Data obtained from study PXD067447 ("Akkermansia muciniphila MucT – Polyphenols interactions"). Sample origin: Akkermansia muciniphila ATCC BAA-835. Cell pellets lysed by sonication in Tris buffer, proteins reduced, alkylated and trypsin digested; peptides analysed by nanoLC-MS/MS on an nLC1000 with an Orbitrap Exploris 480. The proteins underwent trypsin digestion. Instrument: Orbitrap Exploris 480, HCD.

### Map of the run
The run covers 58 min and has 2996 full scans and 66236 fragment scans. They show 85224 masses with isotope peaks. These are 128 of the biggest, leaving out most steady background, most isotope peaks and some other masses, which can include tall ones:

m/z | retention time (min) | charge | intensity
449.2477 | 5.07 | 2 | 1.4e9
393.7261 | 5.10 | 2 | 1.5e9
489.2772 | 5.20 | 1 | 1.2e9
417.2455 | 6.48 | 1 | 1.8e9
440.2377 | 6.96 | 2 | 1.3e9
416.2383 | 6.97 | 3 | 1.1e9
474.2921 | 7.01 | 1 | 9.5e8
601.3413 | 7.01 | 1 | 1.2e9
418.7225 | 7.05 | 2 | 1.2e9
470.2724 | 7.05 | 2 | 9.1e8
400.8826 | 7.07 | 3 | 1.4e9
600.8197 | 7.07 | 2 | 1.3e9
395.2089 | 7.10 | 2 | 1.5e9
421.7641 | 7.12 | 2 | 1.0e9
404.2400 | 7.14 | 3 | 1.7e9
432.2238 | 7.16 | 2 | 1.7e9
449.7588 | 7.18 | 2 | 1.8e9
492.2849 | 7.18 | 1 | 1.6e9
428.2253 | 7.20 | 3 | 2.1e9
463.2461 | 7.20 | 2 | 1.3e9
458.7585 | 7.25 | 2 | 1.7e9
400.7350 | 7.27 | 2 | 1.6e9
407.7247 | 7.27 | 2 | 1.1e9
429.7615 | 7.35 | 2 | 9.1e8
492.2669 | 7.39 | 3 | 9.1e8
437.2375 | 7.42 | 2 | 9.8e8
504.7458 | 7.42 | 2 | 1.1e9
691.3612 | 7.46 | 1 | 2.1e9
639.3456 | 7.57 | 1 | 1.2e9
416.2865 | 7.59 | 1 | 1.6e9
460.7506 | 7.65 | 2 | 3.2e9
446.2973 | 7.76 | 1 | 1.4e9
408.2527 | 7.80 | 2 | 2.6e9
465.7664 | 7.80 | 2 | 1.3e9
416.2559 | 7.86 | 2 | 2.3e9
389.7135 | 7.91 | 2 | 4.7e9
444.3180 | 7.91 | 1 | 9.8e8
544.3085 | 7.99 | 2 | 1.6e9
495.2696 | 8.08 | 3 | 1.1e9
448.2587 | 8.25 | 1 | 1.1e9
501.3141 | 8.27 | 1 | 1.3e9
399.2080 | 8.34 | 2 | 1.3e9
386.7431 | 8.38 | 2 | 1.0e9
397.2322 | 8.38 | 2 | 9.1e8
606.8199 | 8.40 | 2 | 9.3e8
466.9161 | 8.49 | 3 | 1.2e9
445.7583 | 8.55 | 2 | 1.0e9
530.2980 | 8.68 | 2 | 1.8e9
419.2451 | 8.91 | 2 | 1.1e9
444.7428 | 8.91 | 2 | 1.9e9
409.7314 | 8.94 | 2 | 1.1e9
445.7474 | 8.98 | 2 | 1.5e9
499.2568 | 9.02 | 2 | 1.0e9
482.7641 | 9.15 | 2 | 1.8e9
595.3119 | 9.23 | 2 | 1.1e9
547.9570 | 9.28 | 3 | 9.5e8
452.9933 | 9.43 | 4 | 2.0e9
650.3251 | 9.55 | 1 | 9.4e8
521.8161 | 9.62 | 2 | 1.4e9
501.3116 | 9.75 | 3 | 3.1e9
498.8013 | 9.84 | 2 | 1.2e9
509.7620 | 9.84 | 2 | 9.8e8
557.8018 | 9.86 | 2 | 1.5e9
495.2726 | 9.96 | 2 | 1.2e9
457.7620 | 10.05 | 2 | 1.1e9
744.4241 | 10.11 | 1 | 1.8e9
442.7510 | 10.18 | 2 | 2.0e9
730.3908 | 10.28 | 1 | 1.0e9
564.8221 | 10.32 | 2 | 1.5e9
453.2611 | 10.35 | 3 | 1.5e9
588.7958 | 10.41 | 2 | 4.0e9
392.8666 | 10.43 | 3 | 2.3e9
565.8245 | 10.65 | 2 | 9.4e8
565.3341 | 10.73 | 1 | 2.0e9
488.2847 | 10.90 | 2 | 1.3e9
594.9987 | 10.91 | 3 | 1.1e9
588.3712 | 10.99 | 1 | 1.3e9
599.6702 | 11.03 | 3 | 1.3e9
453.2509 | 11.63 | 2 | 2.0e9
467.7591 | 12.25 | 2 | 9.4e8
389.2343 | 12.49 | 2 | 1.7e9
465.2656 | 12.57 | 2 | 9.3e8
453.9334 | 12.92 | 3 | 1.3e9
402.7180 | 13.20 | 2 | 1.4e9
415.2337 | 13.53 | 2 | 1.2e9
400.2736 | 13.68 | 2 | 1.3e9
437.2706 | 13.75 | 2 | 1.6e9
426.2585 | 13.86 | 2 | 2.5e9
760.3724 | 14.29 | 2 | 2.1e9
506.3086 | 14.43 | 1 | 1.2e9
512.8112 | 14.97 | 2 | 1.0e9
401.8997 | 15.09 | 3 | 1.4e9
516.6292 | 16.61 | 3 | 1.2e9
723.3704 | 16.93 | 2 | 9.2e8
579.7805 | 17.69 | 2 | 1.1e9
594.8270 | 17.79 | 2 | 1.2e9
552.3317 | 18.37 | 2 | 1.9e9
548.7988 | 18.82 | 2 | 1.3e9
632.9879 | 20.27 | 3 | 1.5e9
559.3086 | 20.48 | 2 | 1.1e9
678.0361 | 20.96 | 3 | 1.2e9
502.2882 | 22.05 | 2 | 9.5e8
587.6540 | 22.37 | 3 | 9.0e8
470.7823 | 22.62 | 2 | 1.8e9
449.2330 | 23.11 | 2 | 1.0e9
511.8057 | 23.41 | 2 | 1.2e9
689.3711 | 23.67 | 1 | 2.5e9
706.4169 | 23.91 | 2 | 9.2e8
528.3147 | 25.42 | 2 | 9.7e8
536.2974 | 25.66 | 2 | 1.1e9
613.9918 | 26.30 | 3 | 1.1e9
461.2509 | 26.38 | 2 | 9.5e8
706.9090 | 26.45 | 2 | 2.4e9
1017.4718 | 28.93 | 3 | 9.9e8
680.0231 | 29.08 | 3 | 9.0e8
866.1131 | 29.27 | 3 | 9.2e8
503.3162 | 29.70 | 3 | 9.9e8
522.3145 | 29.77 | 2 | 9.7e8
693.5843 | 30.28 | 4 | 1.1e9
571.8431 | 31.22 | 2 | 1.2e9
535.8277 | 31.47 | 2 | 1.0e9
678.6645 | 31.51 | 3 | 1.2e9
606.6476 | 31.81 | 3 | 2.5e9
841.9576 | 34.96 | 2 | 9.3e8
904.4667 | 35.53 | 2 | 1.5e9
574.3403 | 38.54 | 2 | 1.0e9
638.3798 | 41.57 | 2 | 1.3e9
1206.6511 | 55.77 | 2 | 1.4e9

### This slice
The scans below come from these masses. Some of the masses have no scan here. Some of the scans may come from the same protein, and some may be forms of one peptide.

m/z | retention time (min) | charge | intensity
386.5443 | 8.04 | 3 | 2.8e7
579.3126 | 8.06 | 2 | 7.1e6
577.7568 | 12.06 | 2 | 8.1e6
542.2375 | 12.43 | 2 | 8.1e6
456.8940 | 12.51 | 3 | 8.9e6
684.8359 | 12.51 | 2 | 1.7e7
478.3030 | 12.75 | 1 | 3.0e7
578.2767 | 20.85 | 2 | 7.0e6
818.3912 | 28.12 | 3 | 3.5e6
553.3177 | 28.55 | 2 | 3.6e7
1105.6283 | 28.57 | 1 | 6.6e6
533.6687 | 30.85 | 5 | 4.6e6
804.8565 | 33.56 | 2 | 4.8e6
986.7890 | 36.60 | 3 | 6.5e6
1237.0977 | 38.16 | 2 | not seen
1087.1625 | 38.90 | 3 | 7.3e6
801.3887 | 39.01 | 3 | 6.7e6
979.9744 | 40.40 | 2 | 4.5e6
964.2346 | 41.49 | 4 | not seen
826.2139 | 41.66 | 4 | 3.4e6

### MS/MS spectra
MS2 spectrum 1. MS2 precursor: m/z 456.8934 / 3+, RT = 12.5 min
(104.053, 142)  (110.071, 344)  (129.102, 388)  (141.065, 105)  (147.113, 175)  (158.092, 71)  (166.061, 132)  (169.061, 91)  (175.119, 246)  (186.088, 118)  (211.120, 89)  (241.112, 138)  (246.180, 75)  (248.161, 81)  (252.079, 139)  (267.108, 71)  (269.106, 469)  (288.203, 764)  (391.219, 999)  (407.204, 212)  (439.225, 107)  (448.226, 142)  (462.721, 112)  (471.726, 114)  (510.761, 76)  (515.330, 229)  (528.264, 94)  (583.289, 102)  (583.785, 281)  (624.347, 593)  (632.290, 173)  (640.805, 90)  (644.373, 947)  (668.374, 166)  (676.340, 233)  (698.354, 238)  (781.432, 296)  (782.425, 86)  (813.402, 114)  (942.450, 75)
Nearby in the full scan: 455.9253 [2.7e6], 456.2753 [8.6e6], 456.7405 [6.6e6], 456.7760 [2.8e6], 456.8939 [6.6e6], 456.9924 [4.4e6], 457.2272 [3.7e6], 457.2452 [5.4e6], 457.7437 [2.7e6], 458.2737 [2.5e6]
Peak labels: 110.07 = imm(H), 129.10 = y1-H2O, 147.11 = y1, 158.09 = a2, 169.06 = b2-NH3, 186.09 = b2, 248.16 = y2, 407.20 = y7²⁺, 462.72 = y8-H2O²⁺, 471.73 = y8²⁺, 528.26 = y9²⁺, 583.29 = y10-H2O²⁺, 583.79 = y10-NH3²⁺, 640.81 = y11-NH3²⁺, 676.34 = y6, 813.40 = y7, 942.45 = y8
Suggested sequence: ANQLEHGGQWTK
Estimated probability: 0.99
From: 5-oxopent-3-ene-1,2,5-tricarboxylate decarboxylase (Amuc_0064, B2ULC0)

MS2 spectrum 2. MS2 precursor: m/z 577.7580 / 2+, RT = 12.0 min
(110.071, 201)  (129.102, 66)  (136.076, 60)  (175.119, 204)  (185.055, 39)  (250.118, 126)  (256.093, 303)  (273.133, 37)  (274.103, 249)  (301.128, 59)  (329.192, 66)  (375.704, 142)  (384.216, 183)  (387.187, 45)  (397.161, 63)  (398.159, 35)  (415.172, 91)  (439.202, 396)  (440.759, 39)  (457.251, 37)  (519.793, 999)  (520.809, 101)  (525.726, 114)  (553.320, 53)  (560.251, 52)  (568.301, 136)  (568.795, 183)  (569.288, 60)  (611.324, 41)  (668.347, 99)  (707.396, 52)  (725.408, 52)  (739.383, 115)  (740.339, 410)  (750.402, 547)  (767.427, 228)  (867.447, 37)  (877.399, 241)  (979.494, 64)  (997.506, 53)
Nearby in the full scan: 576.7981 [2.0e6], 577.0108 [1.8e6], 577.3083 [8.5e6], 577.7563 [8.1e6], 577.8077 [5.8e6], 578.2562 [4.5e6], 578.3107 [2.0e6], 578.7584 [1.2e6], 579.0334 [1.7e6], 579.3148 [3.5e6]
Peak labels: 110.07 = imm(H), 136.08 = imm(Y), 175.12 = y1, 250.12 = a2, 397.16 = b3-H2O, 415.17 = b3, 439.20 = y6²⁺, 560.25 = y4-NH3, 740.34 = y5, 877.40 = y6
Suggested sequence: NYHYC(+71.04)VER
Estimated probability: 0.40
Runners-up: none of these, probability 0.60
From: S-adenosylmethionine-dependent methyltransferase domain-containing protein (Amuc_1977, B2UNS4), if the peptide is right

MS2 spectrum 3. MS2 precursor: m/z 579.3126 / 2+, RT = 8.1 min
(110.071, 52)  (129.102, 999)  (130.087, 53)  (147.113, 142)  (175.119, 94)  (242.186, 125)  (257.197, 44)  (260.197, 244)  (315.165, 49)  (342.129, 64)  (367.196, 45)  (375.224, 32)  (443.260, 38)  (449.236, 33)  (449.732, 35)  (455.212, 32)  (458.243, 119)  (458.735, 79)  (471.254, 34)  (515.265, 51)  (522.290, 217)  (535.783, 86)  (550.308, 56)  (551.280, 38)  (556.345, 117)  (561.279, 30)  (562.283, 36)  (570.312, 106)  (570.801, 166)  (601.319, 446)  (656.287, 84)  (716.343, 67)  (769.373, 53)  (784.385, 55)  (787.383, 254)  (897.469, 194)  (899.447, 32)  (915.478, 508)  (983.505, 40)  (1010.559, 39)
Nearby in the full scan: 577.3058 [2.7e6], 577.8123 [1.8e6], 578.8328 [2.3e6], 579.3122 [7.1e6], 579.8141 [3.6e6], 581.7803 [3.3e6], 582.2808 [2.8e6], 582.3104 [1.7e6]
Peak labels: 110.07 = imm(H), 175.12 = y1, 242.19 = b2, 515.27 = y8²⁺, 570.31 = p-H2O²⁺, 570.80 = p-NH3²⁺, 983.51 = b8
Suggested sequence: KLGHEDFRR
Estimated probability: 0.90
From: S-adenosylmethionine-dependent methyltransferase domain-containing protein (Amuc_1977, B2UNS4)

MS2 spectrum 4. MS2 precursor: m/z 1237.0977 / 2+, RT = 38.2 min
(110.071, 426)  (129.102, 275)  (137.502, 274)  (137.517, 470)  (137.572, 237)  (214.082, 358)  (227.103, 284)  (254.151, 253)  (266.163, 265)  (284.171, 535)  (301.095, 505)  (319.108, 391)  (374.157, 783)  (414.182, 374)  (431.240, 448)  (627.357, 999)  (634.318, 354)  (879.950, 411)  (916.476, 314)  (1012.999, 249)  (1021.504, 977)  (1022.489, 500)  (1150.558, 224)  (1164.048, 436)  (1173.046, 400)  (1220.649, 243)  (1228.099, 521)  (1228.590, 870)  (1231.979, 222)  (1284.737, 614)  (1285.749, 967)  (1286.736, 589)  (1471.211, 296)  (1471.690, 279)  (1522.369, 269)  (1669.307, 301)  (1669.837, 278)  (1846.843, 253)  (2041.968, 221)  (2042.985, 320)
Peak labels: 110.07 = imm(H), 129.10 = y1-H2O, 266.16 = y2-H2O, 284.17 = y2, 301.10 = b3-H2O, 319.11 = b3, 414.18 = b4-H2O, 431.24 = y3, 627.36 = y5, 879.95 = y15²⁺, 916.48 = y8, 1013.00 = y18-NH3²⁺, 1021.50 = y18²⁺, 1164.05 = b21²⁺, 1228.10 = p-H2O²⁺, 1228.59 = p-NH3²⁺, 1846.84 = b17, 2041.97 = y18, 2042.99 = b19
Suggested sequence: GC(+71.04)SIPADLESELRDTGMPVFHK
Estimated probability: 0.40
Runners-up: none of these, probability 0.60
From: S-adenosylmethionine-dependent methyltransferase domain-containing protein (Amuc_1977, B2UNS4), if the peptide is right

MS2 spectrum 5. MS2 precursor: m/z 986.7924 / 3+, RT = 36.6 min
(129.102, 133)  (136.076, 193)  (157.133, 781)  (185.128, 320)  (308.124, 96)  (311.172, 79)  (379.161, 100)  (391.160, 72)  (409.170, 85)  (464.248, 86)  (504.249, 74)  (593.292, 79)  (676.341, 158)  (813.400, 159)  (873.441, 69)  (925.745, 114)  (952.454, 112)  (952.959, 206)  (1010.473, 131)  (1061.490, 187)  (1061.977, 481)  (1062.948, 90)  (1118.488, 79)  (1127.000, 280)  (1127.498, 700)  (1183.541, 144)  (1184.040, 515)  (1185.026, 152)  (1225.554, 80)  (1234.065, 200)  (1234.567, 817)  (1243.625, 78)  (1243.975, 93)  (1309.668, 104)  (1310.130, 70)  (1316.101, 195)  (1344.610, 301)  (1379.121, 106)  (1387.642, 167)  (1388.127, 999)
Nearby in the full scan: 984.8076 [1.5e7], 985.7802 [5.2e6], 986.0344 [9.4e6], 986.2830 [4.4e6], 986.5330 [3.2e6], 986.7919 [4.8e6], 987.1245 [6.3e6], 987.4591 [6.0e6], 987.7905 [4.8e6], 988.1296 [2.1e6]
Peak labels: 129.10 = y1-H2O, 136.08 = imm(Y), 157.13 = a2, 185.13 = b2, 308.12 = internal SGY, 311.17 = b4-H2O, 409.17 = internal SGYT, 593.29 = b6, 676.34 = y6, 813.40 = y7, 952.45 = y16²⁺, 952.96 = y16²⁺+i, 1061.49 = y18²⁺, 1118.49 = y19-NH3²⁺, 1127.00 = y19²⁺, 1127.50 = y19²⁺+i, 1183.54 = y20²⁺, 1225.55 = y21-NH3²⁺, 1234.07 = y21²⁺, 1379.12 = y24-NH3²⁺, 1387.64 = y24²⁺
Suggested sequence: AISGYTLMCDYSERANQLEHGGQWTK
Estimated probability: 0.90
From: 5-oxopent-3-ene-1,2,5-tricarboxylate decarboxylase (Amuc_0064, B2ULC0)

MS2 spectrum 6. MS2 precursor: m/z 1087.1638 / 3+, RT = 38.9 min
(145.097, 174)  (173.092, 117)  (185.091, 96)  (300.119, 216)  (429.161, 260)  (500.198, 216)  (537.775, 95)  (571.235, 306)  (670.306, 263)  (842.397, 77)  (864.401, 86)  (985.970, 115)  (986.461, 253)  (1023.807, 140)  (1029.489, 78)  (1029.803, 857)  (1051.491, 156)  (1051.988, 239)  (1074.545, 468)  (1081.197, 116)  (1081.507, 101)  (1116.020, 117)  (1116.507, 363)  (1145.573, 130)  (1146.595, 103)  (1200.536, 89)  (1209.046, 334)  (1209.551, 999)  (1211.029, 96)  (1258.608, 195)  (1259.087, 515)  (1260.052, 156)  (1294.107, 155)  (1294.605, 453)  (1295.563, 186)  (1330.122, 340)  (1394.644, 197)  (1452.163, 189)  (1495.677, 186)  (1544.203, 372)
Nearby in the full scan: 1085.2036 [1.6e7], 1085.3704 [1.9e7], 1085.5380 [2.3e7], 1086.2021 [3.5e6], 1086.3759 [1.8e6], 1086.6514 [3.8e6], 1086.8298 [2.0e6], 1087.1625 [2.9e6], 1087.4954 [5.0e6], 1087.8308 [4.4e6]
Peak labels: -
Suggested sequence: no reliable match

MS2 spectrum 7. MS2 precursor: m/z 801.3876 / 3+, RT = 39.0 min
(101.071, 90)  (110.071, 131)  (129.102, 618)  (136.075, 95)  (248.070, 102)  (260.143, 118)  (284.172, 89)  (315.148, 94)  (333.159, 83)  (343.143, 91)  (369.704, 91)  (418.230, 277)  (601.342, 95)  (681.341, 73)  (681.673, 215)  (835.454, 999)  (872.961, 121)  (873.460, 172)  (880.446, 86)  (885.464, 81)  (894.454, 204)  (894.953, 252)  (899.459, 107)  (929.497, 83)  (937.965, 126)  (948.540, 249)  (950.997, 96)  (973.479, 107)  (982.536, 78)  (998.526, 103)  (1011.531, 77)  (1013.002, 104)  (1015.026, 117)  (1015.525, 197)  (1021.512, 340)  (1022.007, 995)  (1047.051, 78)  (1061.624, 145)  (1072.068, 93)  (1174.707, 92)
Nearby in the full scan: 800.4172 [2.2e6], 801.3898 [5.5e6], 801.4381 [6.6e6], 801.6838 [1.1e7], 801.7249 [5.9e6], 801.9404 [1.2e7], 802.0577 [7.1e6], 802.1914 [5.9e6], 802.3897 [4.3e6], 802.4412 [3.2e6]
Peak labels: 110.07 = imm(H), 129.10 = y1-H2O, 248.07 = b3, 284.17 = y2, 343.14 = b4-H2O, 899.46 = y8-NH3, 1013.00 = y18-NH3²⁺, 1021.51 = y18²⁺
Suggested sequence: GCSIPADLESELRDTGMPVFHK
Estimated probability: 0.60
Runners-up: none of these, probability 0.40
From: S-adenosylmethionine-dependent methyltransferase domain-containing protein (Amuc_1977, B2UNS4), if the peptide is right

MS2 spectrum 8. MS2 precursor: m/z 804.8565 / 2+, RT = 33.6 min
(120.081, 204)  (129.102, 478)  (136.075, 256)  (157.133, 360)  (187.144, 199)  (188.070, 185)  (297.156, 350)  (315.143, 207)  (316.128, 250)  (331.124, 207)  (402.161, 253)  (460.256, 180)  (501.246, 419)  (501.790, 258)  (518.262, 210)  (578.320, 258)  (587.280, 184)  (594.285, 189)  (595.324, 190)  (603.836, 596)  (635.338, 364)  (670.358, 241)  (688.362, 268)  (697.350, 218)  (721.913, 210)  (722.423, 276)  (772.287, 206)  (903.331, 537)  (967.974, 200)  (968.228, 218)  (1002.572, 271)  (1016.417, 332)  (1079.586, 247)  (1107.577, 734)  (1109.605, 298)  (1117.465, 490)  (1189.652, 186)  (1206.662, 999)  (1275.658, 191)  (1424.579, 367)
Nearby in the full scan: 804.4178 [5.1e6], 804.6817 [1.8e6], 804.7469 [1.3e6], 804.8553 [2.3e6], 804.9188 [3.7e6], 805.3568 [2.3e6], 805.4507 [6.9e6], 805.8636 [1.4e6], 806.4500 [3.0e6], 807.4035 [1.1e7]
Peak labels: 136.08 = imm(Y), 157.13 = a2, 688.36 = b7-H2O, 772.29 = y6, 903.33 = y7, 1016.42 = y8, 1117.47 = y9, 1424.58 = y12
Suggested sequence: AISGYTLMCDYSER
Estimated probability: 0.90
From: 5-oxopent-3-ene-1,2,5-tricarboxylate decarboxylase (Amuc_0064, B2ULC0)
Probably mixed in: ADSGAPPLRELPAQW/2 at m/z 804.41, with 331.12 = b4, 402.16 = b5, 501.25 = y4, 1107.58 = b11, 1109.61 = y9, 1206.66 = y10, 1275.66 = b13

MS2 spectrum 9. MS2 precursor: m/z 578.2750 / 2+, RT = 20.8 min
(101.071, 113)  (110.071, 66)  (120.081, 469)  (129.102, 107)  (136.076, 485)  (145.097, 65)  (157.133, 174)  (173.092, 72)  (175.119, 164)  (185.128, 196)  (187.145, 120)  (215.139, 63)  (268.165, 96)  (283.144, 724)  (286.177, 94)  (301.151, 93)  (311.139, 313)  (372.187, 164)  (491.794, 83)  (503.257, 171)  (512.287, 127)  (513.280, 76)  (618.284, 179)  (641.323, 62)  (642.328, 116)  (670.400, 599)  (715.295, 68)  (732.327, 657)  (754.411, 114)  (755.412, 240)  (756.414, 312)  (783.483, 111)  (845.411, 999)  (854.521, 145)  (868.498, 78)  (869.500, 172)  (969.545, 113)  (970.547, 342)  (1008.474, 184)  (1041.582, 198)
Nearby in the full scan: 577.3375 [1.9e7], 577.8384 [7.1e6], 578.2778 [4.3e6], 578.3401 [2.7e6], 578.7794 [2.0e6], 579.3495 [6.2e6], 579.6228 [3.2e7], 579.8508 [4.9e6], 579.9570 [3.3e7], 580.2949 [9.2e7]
Peak labels: 101.07 = imm(Q), 120.08 = imm(F), 136.08 = imm(Y), 175.12 = y1, 283.14 = a2, 311.14 = b2, 503.26 = y4, 618.28 = y5, 715.30 = y6-NH3, 732.33 = y6, 845.41 = y7, 1008.47 = y8
Suggested sequence: FYLNDQAER
Estimated probability: 0.99
From: 5-oxopent-3-ene-1,2,5-tricarboxylate decarboxylase (Amuc_0064, B2ULC0)

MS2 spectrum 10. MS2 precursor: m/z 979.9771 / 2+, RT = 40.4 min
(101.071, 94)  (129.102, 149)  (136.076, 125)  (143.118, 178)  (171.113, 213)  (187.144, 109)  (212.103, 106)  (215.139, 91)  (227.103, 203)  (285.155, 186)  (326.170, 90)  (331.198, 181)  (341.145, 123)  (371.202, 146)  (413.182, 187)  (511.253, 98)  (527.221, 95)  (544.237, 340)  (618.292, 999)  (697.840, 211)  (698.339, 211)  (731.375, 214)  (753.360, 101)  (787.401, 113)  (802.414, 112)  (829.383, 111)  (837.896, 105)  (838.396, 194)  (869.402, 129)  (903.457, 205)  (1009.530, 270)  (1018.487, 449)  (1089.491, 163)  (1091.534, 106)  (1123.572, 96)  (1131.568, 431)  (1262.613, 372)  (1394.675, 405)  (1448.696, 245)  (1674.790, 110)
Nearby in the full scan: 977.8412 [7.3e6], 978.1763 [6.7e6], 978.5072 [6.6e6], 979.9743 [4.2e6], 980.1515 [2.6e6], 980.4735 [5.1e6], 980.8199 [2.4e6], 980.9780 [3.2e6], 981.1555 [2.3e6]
Peak labels: 129.10 = y1-H2O, 143.12 = a2, 171.11 = b2, 212.10 = internal NP, 227.10 = internal PE, 285.16 = b3, 331.20 = y3, 341.15 = internal NPE, 413.18 = internal PEW, 511.25 = b5, 527.22 = internal NPEW, 618.29 = y6, 731.38 = y7, 802.41 = y8, 829.38 = y15-NH3²⁺, 837.90 = y15²⁺, 838.40 = y15²⁺+i, 903.46 = y9, 1018.49 = y10, 1131.57 = y11, 1262.61 = y12, 1448.70 = y13, 1674.79 = y15
Suggested sequence: AVNPEWMIDTALPCSPSK
Estimated probability: 0.99
From: 5-oxopent-3-ene-1,2,5-tricarboxylate decarboxylase (Amuc_0064, B2ULC0)

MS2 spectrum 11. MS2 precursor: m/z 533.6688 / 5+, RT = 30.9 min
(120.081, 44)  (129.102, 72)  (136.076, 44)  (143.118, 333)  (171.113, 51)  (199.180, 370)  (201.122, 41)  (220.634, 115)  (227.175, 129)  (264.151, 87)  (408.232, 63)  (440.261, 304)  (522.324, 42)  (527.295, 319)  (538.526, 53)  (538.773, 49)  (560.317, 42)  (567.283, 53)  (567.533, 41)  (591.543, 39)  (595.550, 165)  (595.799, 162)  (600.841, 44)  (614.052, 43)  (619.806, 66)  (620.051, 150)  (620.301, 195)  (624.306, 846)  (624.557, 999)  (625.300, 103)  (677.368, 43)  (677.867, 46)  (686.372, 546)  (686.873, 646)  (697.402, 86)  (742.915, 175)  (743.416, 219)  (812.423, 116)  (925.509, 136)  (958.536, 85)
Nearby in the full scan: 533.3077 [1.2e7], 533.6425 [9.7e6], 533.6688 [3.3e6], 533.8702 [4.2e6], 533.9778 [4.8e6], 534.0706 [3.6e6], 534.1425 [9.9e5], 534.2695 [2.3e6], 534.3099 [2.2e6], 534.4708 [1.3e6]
Peak labels: -
Suggested sequence: unidentified
Part of the spectrum fits: LLGNFKLDGISPAPR/3 at m/z 533.31, with 227.18 = b2, 440.26 = y4, 527.30 = y5, 697.40 = y7, 812.42 = y8, 925.51 = y9, 958.54 = b9

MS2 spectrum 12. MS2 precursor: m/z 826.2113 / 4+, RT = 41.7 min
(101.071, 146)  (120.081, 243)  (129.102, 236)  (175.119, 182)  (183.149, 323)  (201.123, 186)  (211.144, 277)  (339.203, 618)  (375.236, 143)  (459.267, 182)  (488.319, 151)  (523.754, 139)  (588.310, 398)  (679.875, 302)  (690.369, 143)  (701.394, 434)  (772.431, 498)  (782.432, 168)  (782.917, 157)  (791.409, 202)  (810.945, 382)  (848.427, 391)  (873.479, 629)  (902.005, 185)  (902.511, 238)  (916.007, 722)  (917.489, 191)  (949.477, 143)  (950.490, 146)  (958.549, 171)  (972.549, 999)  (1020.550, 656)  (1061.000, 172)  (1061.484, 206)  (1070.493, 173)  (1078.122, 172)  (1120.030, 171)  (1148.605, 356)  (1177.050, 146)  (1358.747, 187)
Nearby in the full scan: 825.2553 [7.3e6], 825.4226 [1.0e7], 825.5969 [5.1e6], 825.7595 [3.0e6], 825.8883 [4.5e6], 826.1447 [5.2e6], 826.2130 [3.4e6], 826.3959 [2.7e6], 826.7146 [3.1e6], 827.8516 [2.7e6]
Peak labels: 101.07 = imm(Q), 120.08 = imm(F), 175.12 = y1, 183.15 = internal PL-CO, 211.14 = internal PL, 339.20 = internal PLQ, 459.27 = y4, 588.31 = y5, 679.88 = y12²⁺, 690.37 = b12²⁺, 701.39 = y6, 772.43 = y7, 782.43 = b14²⁺, 810.95 = b15²⁺, 873.48 = y8, 916.01 = b17²⁺, 972.55 = b18²⁺, 1020.55 = y9, 1148.61 = y10, 1358.75 = y12
Suggested sequence: KLEQNQKDAPVQIAGPLLPLQFTALEQGVR
Estimated probability: 0.90
From: S-adenosylmethionine-dependent methyltransferase domain-containing protein (Amuc_1977, B2UNS4)
Probably mixed in: DLMDSKGSDSLVEALRMDSSVNTGGDMLLSR/4 at m/z 825.64, with 375.24 = y3, 488.32 = y4, 791.41 = y7, 848.43 = y8, 949.48 = y9

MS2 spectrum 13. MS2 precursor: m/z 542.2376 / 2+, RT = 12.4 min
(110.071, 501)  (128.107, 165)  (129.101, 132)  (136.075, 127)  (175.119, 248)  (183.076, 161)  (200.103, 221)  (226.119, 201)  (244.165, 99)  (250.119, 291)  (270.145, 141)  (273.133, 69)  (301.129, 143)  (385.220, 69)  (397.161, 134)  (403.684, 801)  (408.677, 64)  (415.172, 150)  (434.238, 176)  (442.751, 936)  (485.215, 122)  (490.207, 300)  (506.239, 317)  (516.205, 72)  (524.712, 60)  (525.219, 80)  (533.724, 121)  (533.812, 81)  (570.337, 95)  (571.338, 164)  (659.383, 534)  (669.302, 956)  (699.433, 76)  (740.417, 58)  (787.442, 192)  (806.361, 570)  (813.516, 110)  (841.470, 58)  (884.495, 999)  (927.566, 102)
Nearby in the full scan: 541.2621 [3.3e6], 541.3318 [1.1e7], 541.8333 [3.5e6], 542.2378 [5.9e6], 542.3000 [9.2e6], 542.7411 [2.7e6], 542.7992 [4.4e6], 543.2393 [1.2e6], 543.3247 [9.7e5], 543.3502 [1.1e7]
Peak labels: 110.07 = imm(H), 136.08 = imm(Y), 175.12 = y1, 250.12 = a2, 273.13 = internal YH-CO, 301.13 = internal YH, 385.22 = y3-H2O, 397.16 = b3-H2O, 403.68 = y6²⁺, 415.17 = b3, 485.22 = y7²⁺, 506.24 = y4, 533.72 = p-NH3²⁺, 669.30 = y5, 806.36 = y6
Suggested sequence: NYHYCVER
Estimated probability: 0.99
From: S-adenosylmethionine-dependent methyltransferase domain-containing protein (Amuc_1977, B2UNS4)

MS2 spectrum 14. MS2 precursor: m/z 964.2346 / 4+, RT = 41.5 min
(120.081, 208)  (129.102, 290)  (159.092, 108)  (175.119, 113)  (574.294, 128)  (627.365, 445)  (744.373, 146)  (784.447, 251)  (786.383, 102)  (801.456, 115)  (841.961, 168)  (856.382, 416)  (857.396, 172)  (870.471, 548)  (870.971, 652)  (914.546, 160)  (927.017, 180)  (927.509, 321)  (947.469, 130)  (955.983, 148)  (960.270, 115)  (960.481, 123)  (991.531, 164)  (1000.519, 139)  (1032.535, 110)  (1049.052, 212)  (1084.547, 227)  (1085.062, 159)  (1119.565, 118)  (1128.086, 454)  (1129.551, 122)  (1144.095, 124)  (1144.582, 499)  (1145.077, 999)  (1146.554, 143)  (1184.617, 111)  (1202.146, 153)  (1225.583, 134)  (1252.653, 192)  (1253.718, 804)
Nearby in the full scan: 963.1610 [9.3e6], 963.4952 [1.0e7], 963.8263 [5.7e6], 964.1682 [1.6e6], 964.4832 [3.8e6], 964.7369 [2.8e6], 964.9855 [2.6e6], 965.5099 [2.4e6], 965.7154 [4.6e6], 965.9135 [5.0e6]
Peak labels: 120.08 = imm(F), 175.12 = y1, 574.29 = y5, 627.37 = y11²⁺, 784.45 = y15²⁺, 801.46 = y7, 841.96 = y16²⁺, 856.38 = b8, 870.47 = y17²⁺, 870.97 = y17²⁺+i, 914.55 = y8, 927.02 = y18²⁺, 991.53 = y19²⁺, 1049.05 = y20²⁺, 1084.55 = y21²⁺, 1119.57 = y22-NH3²⁺, 1128.09 = y22²⁺, 1184.62 = y23²⁺, 1253.72 = y11
Suggested sequence: GKSYDSFAPMGPTFISADELGDGSGIPLELKVNGEVR
Estimated probability: 0.90
From: 5-oxopent-3-ene-1,2,5-tricarboxylate decarboxylase (Amuc_0064, B2ULC0)

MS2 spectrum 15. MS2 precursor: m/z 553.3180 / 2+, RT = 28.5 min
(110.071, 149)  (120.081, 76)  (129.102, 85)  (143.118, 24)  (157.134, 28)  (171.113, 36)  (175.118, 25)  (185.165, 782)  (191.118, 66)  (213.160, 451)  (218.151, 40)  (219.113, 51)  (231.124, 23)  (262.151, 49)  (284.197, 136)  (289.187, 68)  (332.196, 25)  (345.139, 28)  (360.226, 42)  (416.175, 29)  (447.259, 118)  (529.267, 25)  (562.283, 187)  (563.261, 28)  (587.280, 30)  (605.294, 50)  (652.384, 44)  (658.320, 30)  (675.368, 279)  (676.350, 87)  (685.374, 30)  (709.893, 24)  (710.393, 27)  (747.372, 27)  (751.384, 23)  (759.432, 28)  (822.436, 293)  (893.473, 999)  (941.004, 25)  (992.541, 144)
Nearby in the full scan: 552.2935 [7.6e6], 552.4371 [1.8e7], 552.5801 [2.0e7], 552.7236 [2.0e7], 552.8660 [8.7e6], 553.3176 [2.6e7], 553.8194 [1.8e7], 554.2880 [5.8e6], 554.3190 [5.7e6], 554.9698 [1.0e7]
Peak labels: 120.08 = imm(F), 129.10 = y1-H2O, 143.12 = internal VA-CO, 171.11 = internal VA, 185.17 = a2, 191.12 = internal AF-CO, 213.16 = b2, 218.15 = y2, 219.11 = internal AF, 284.20 = b3, 289.19 = y3, 332.20 = internal AFL, 345.14 = internal DSAA, 360.23 = y4, 447.26 = y5, 562.28 = y6, 675.37 = y7, 822.44 = y8, 893.47 = y9, 992.54 = y10
Suggested sequence: IVAFLDSAAAK
Estimated probability: 0.99
From: 5-oxopent-3-ene-1,2,5-tricarboxylate decarboxylase (Amuc_0064, B2ULC0)

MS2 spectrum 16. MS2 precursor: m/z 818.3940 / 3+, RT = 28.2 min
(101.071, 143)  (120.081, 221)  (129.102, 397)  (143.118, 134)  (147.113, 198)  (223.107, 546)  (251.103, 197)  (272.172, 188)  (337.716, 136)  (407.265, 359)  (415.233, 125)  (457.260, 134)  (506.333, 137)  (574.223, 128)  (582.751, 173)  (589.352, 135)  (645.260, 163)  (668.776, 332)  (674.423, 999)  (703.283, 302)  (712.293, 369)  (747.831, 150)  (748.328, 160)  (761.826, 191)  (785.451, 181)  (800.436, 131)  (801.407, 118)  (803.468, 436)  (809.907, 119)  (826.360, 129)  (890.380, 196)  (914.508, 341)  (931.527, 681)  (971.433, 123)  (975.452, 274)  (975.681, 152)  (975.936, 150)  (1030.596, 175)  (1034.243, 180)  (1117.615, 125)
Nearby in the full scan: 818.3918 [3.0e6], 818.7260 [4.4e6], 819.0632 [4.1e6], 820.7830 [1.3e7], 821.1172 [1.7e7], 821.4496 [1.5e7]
Peak labels: 101.07 = imm(Q), 120.08 = imm(F), 129.10 = y1-H2O, 147.11 = y1, 223.11 = a2, 251.10 = b2, 337.72 = y6²⁺, 407.27 = y3, 415.23 = internal PAVF, 457.26 = y8-H2O²⁺, 506.33 = y4, 574.22 = b5, 582.75 = b10²⁺, 645.26 = b6, 668.78 = b12²⁺, 674.42 = y6, 703.28 = b13-H2O²⁺, 712.29 = b13²⁺, 761.83 = b14²⁺, 785.45 = y7-H2O, 803.47 = y7, 890.38 = b16²⁺, 914.51 = y8-NH3, 931.53 = y8, 1030.60 = y9, 1117.62 = y10
Suggested sequence: SYADHAKEFDGDSVQEPAVFLK
Estimated probability: 0.99
From: 5-oxopent-3-ene-1,2,5-tricarboxylate decarboxylase (Amuc_0064, B2ULC0)

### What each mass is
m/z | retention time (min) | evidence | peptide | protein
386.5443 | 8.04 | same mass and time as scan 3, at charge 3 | KLGHEDFRR | S-adenosylmethionine-dependent methyltransferase domain-containing protein (B2UNS4)
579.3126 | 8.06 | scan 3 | KLGHEDFRR | S-adenosylmethionine-dependent methyltransferase domain-containing protein (B2UNS4)
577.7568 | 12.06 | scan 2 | NYHYC(+71.04)VER (only a guess) | S-adenosylmethionine-dependent methyltransferase domain-containing protein (B2UNS4), if the peptide is right
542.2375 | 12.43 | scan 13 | NYHYCVER | S-adenosylmethionine-dependent methyltransferase domain-containing protein (B2UNS4)
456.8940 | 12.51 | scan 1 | ANQLEHGGQWTK | 5-oxopent-3-ene-1,2,5-tricarboxylate decarboxylase (B2ULC0)
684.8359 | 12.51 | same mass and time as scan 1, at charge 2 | ANQLEHGGQWTK | 5-oxopent-3-ene-1,2,5-tricarboxylate decarboxylase (B2ULC0)
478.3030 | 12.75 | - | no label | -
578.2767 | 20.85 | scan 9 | FYLNDQAER | 5-oxopent-3-ene-1,2,5-tricarboxylate decarboxylase (B2ULC0)
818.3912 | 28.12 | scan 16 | SYADHAKEFDGDSVQEPAVFLK | 5-oxopent-3-ene-1,2,5-tricarboxylate decarboxylase (B2ULC0)
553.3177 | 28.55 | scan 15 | IVAFLDSAAAK | 5-oxopent-3-ene-1,2,5-tricarboxylate decarboxylase (B2ULC0)
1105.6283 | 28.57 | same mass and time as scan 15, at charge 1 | IVAFLDSAAAK | 5-oxopent-3-ene-1,2,5-tricarboxylate decarboxylase (B2ULC0)
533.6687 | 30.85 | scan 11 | no label | -
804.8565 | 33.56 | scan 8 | AISGYTLMCDYSER | 5-oxopent-3-ene-1,2,5-tricarboxylate decarboxylase (B2ULC0)
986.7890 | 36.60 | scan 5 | AISGYTLMCDYSERANQLEHGGQWTK | 5-oxopent-3-ene-1,2,5-tricarboxylate decarboxylase (B2ULC0)
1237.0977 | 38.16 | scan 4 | GC(+71.04)SIPADLESELRDTGMPVFHK (only a guess) | S-adenosylmethionine-dependent methyltransferase domain-containing protein (B2UNS4), if the peptide is right
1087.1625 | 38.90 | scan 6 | no label | -
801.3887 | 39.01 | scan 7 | GCSIPADLESELRDTGMPVFHK (uncertain) | S-adenosylmethionine-dependent methyltransferase domain-containing protein (B2UNS4), if the peptide is right
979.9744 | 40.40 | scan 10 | AVNPEWMIDTALPCSPSK | 5-oxopent-3-ene-1,2,5-tricarboxylate decarboxylase (B2ULC0)
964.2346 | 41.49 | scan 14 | GKSYDSFAPMGPTFISADELGDGSGIPLELKVNGEVR | 5-oxopent-3-ene-1,2,5-tricarboxylate decarboxylase (B2ULC0)
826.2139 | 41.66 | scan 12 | KLEQNQKDAPVQIAGPLLPLQFTALEQGVR | S-adenosylmethionine-dependent methyltransferase domain-containing protein (B2UNS4)

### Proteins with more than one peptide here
- Scans 1, 5, 8, 9, 10, 14, 15 and 16: 8 peptides of 5-oxopent-3-ene-1,2,5-tricarboxylate decarboxylase (Amuc_0064, B2ULC0). These scans cover residues 5-13, 53-81, 88-109 and 155-217 of its 292 residues.
- Scans 3, 12 and 13: 3 peptides of S-adenosylmethionine-dependent methyltransferase domain-containing protein (Amuc_1977, B2UNS4). These scans cover residues 4-11, 73-102 and 255-263 of its 297 residues. Scans 2, 4 and 7 may belong here too.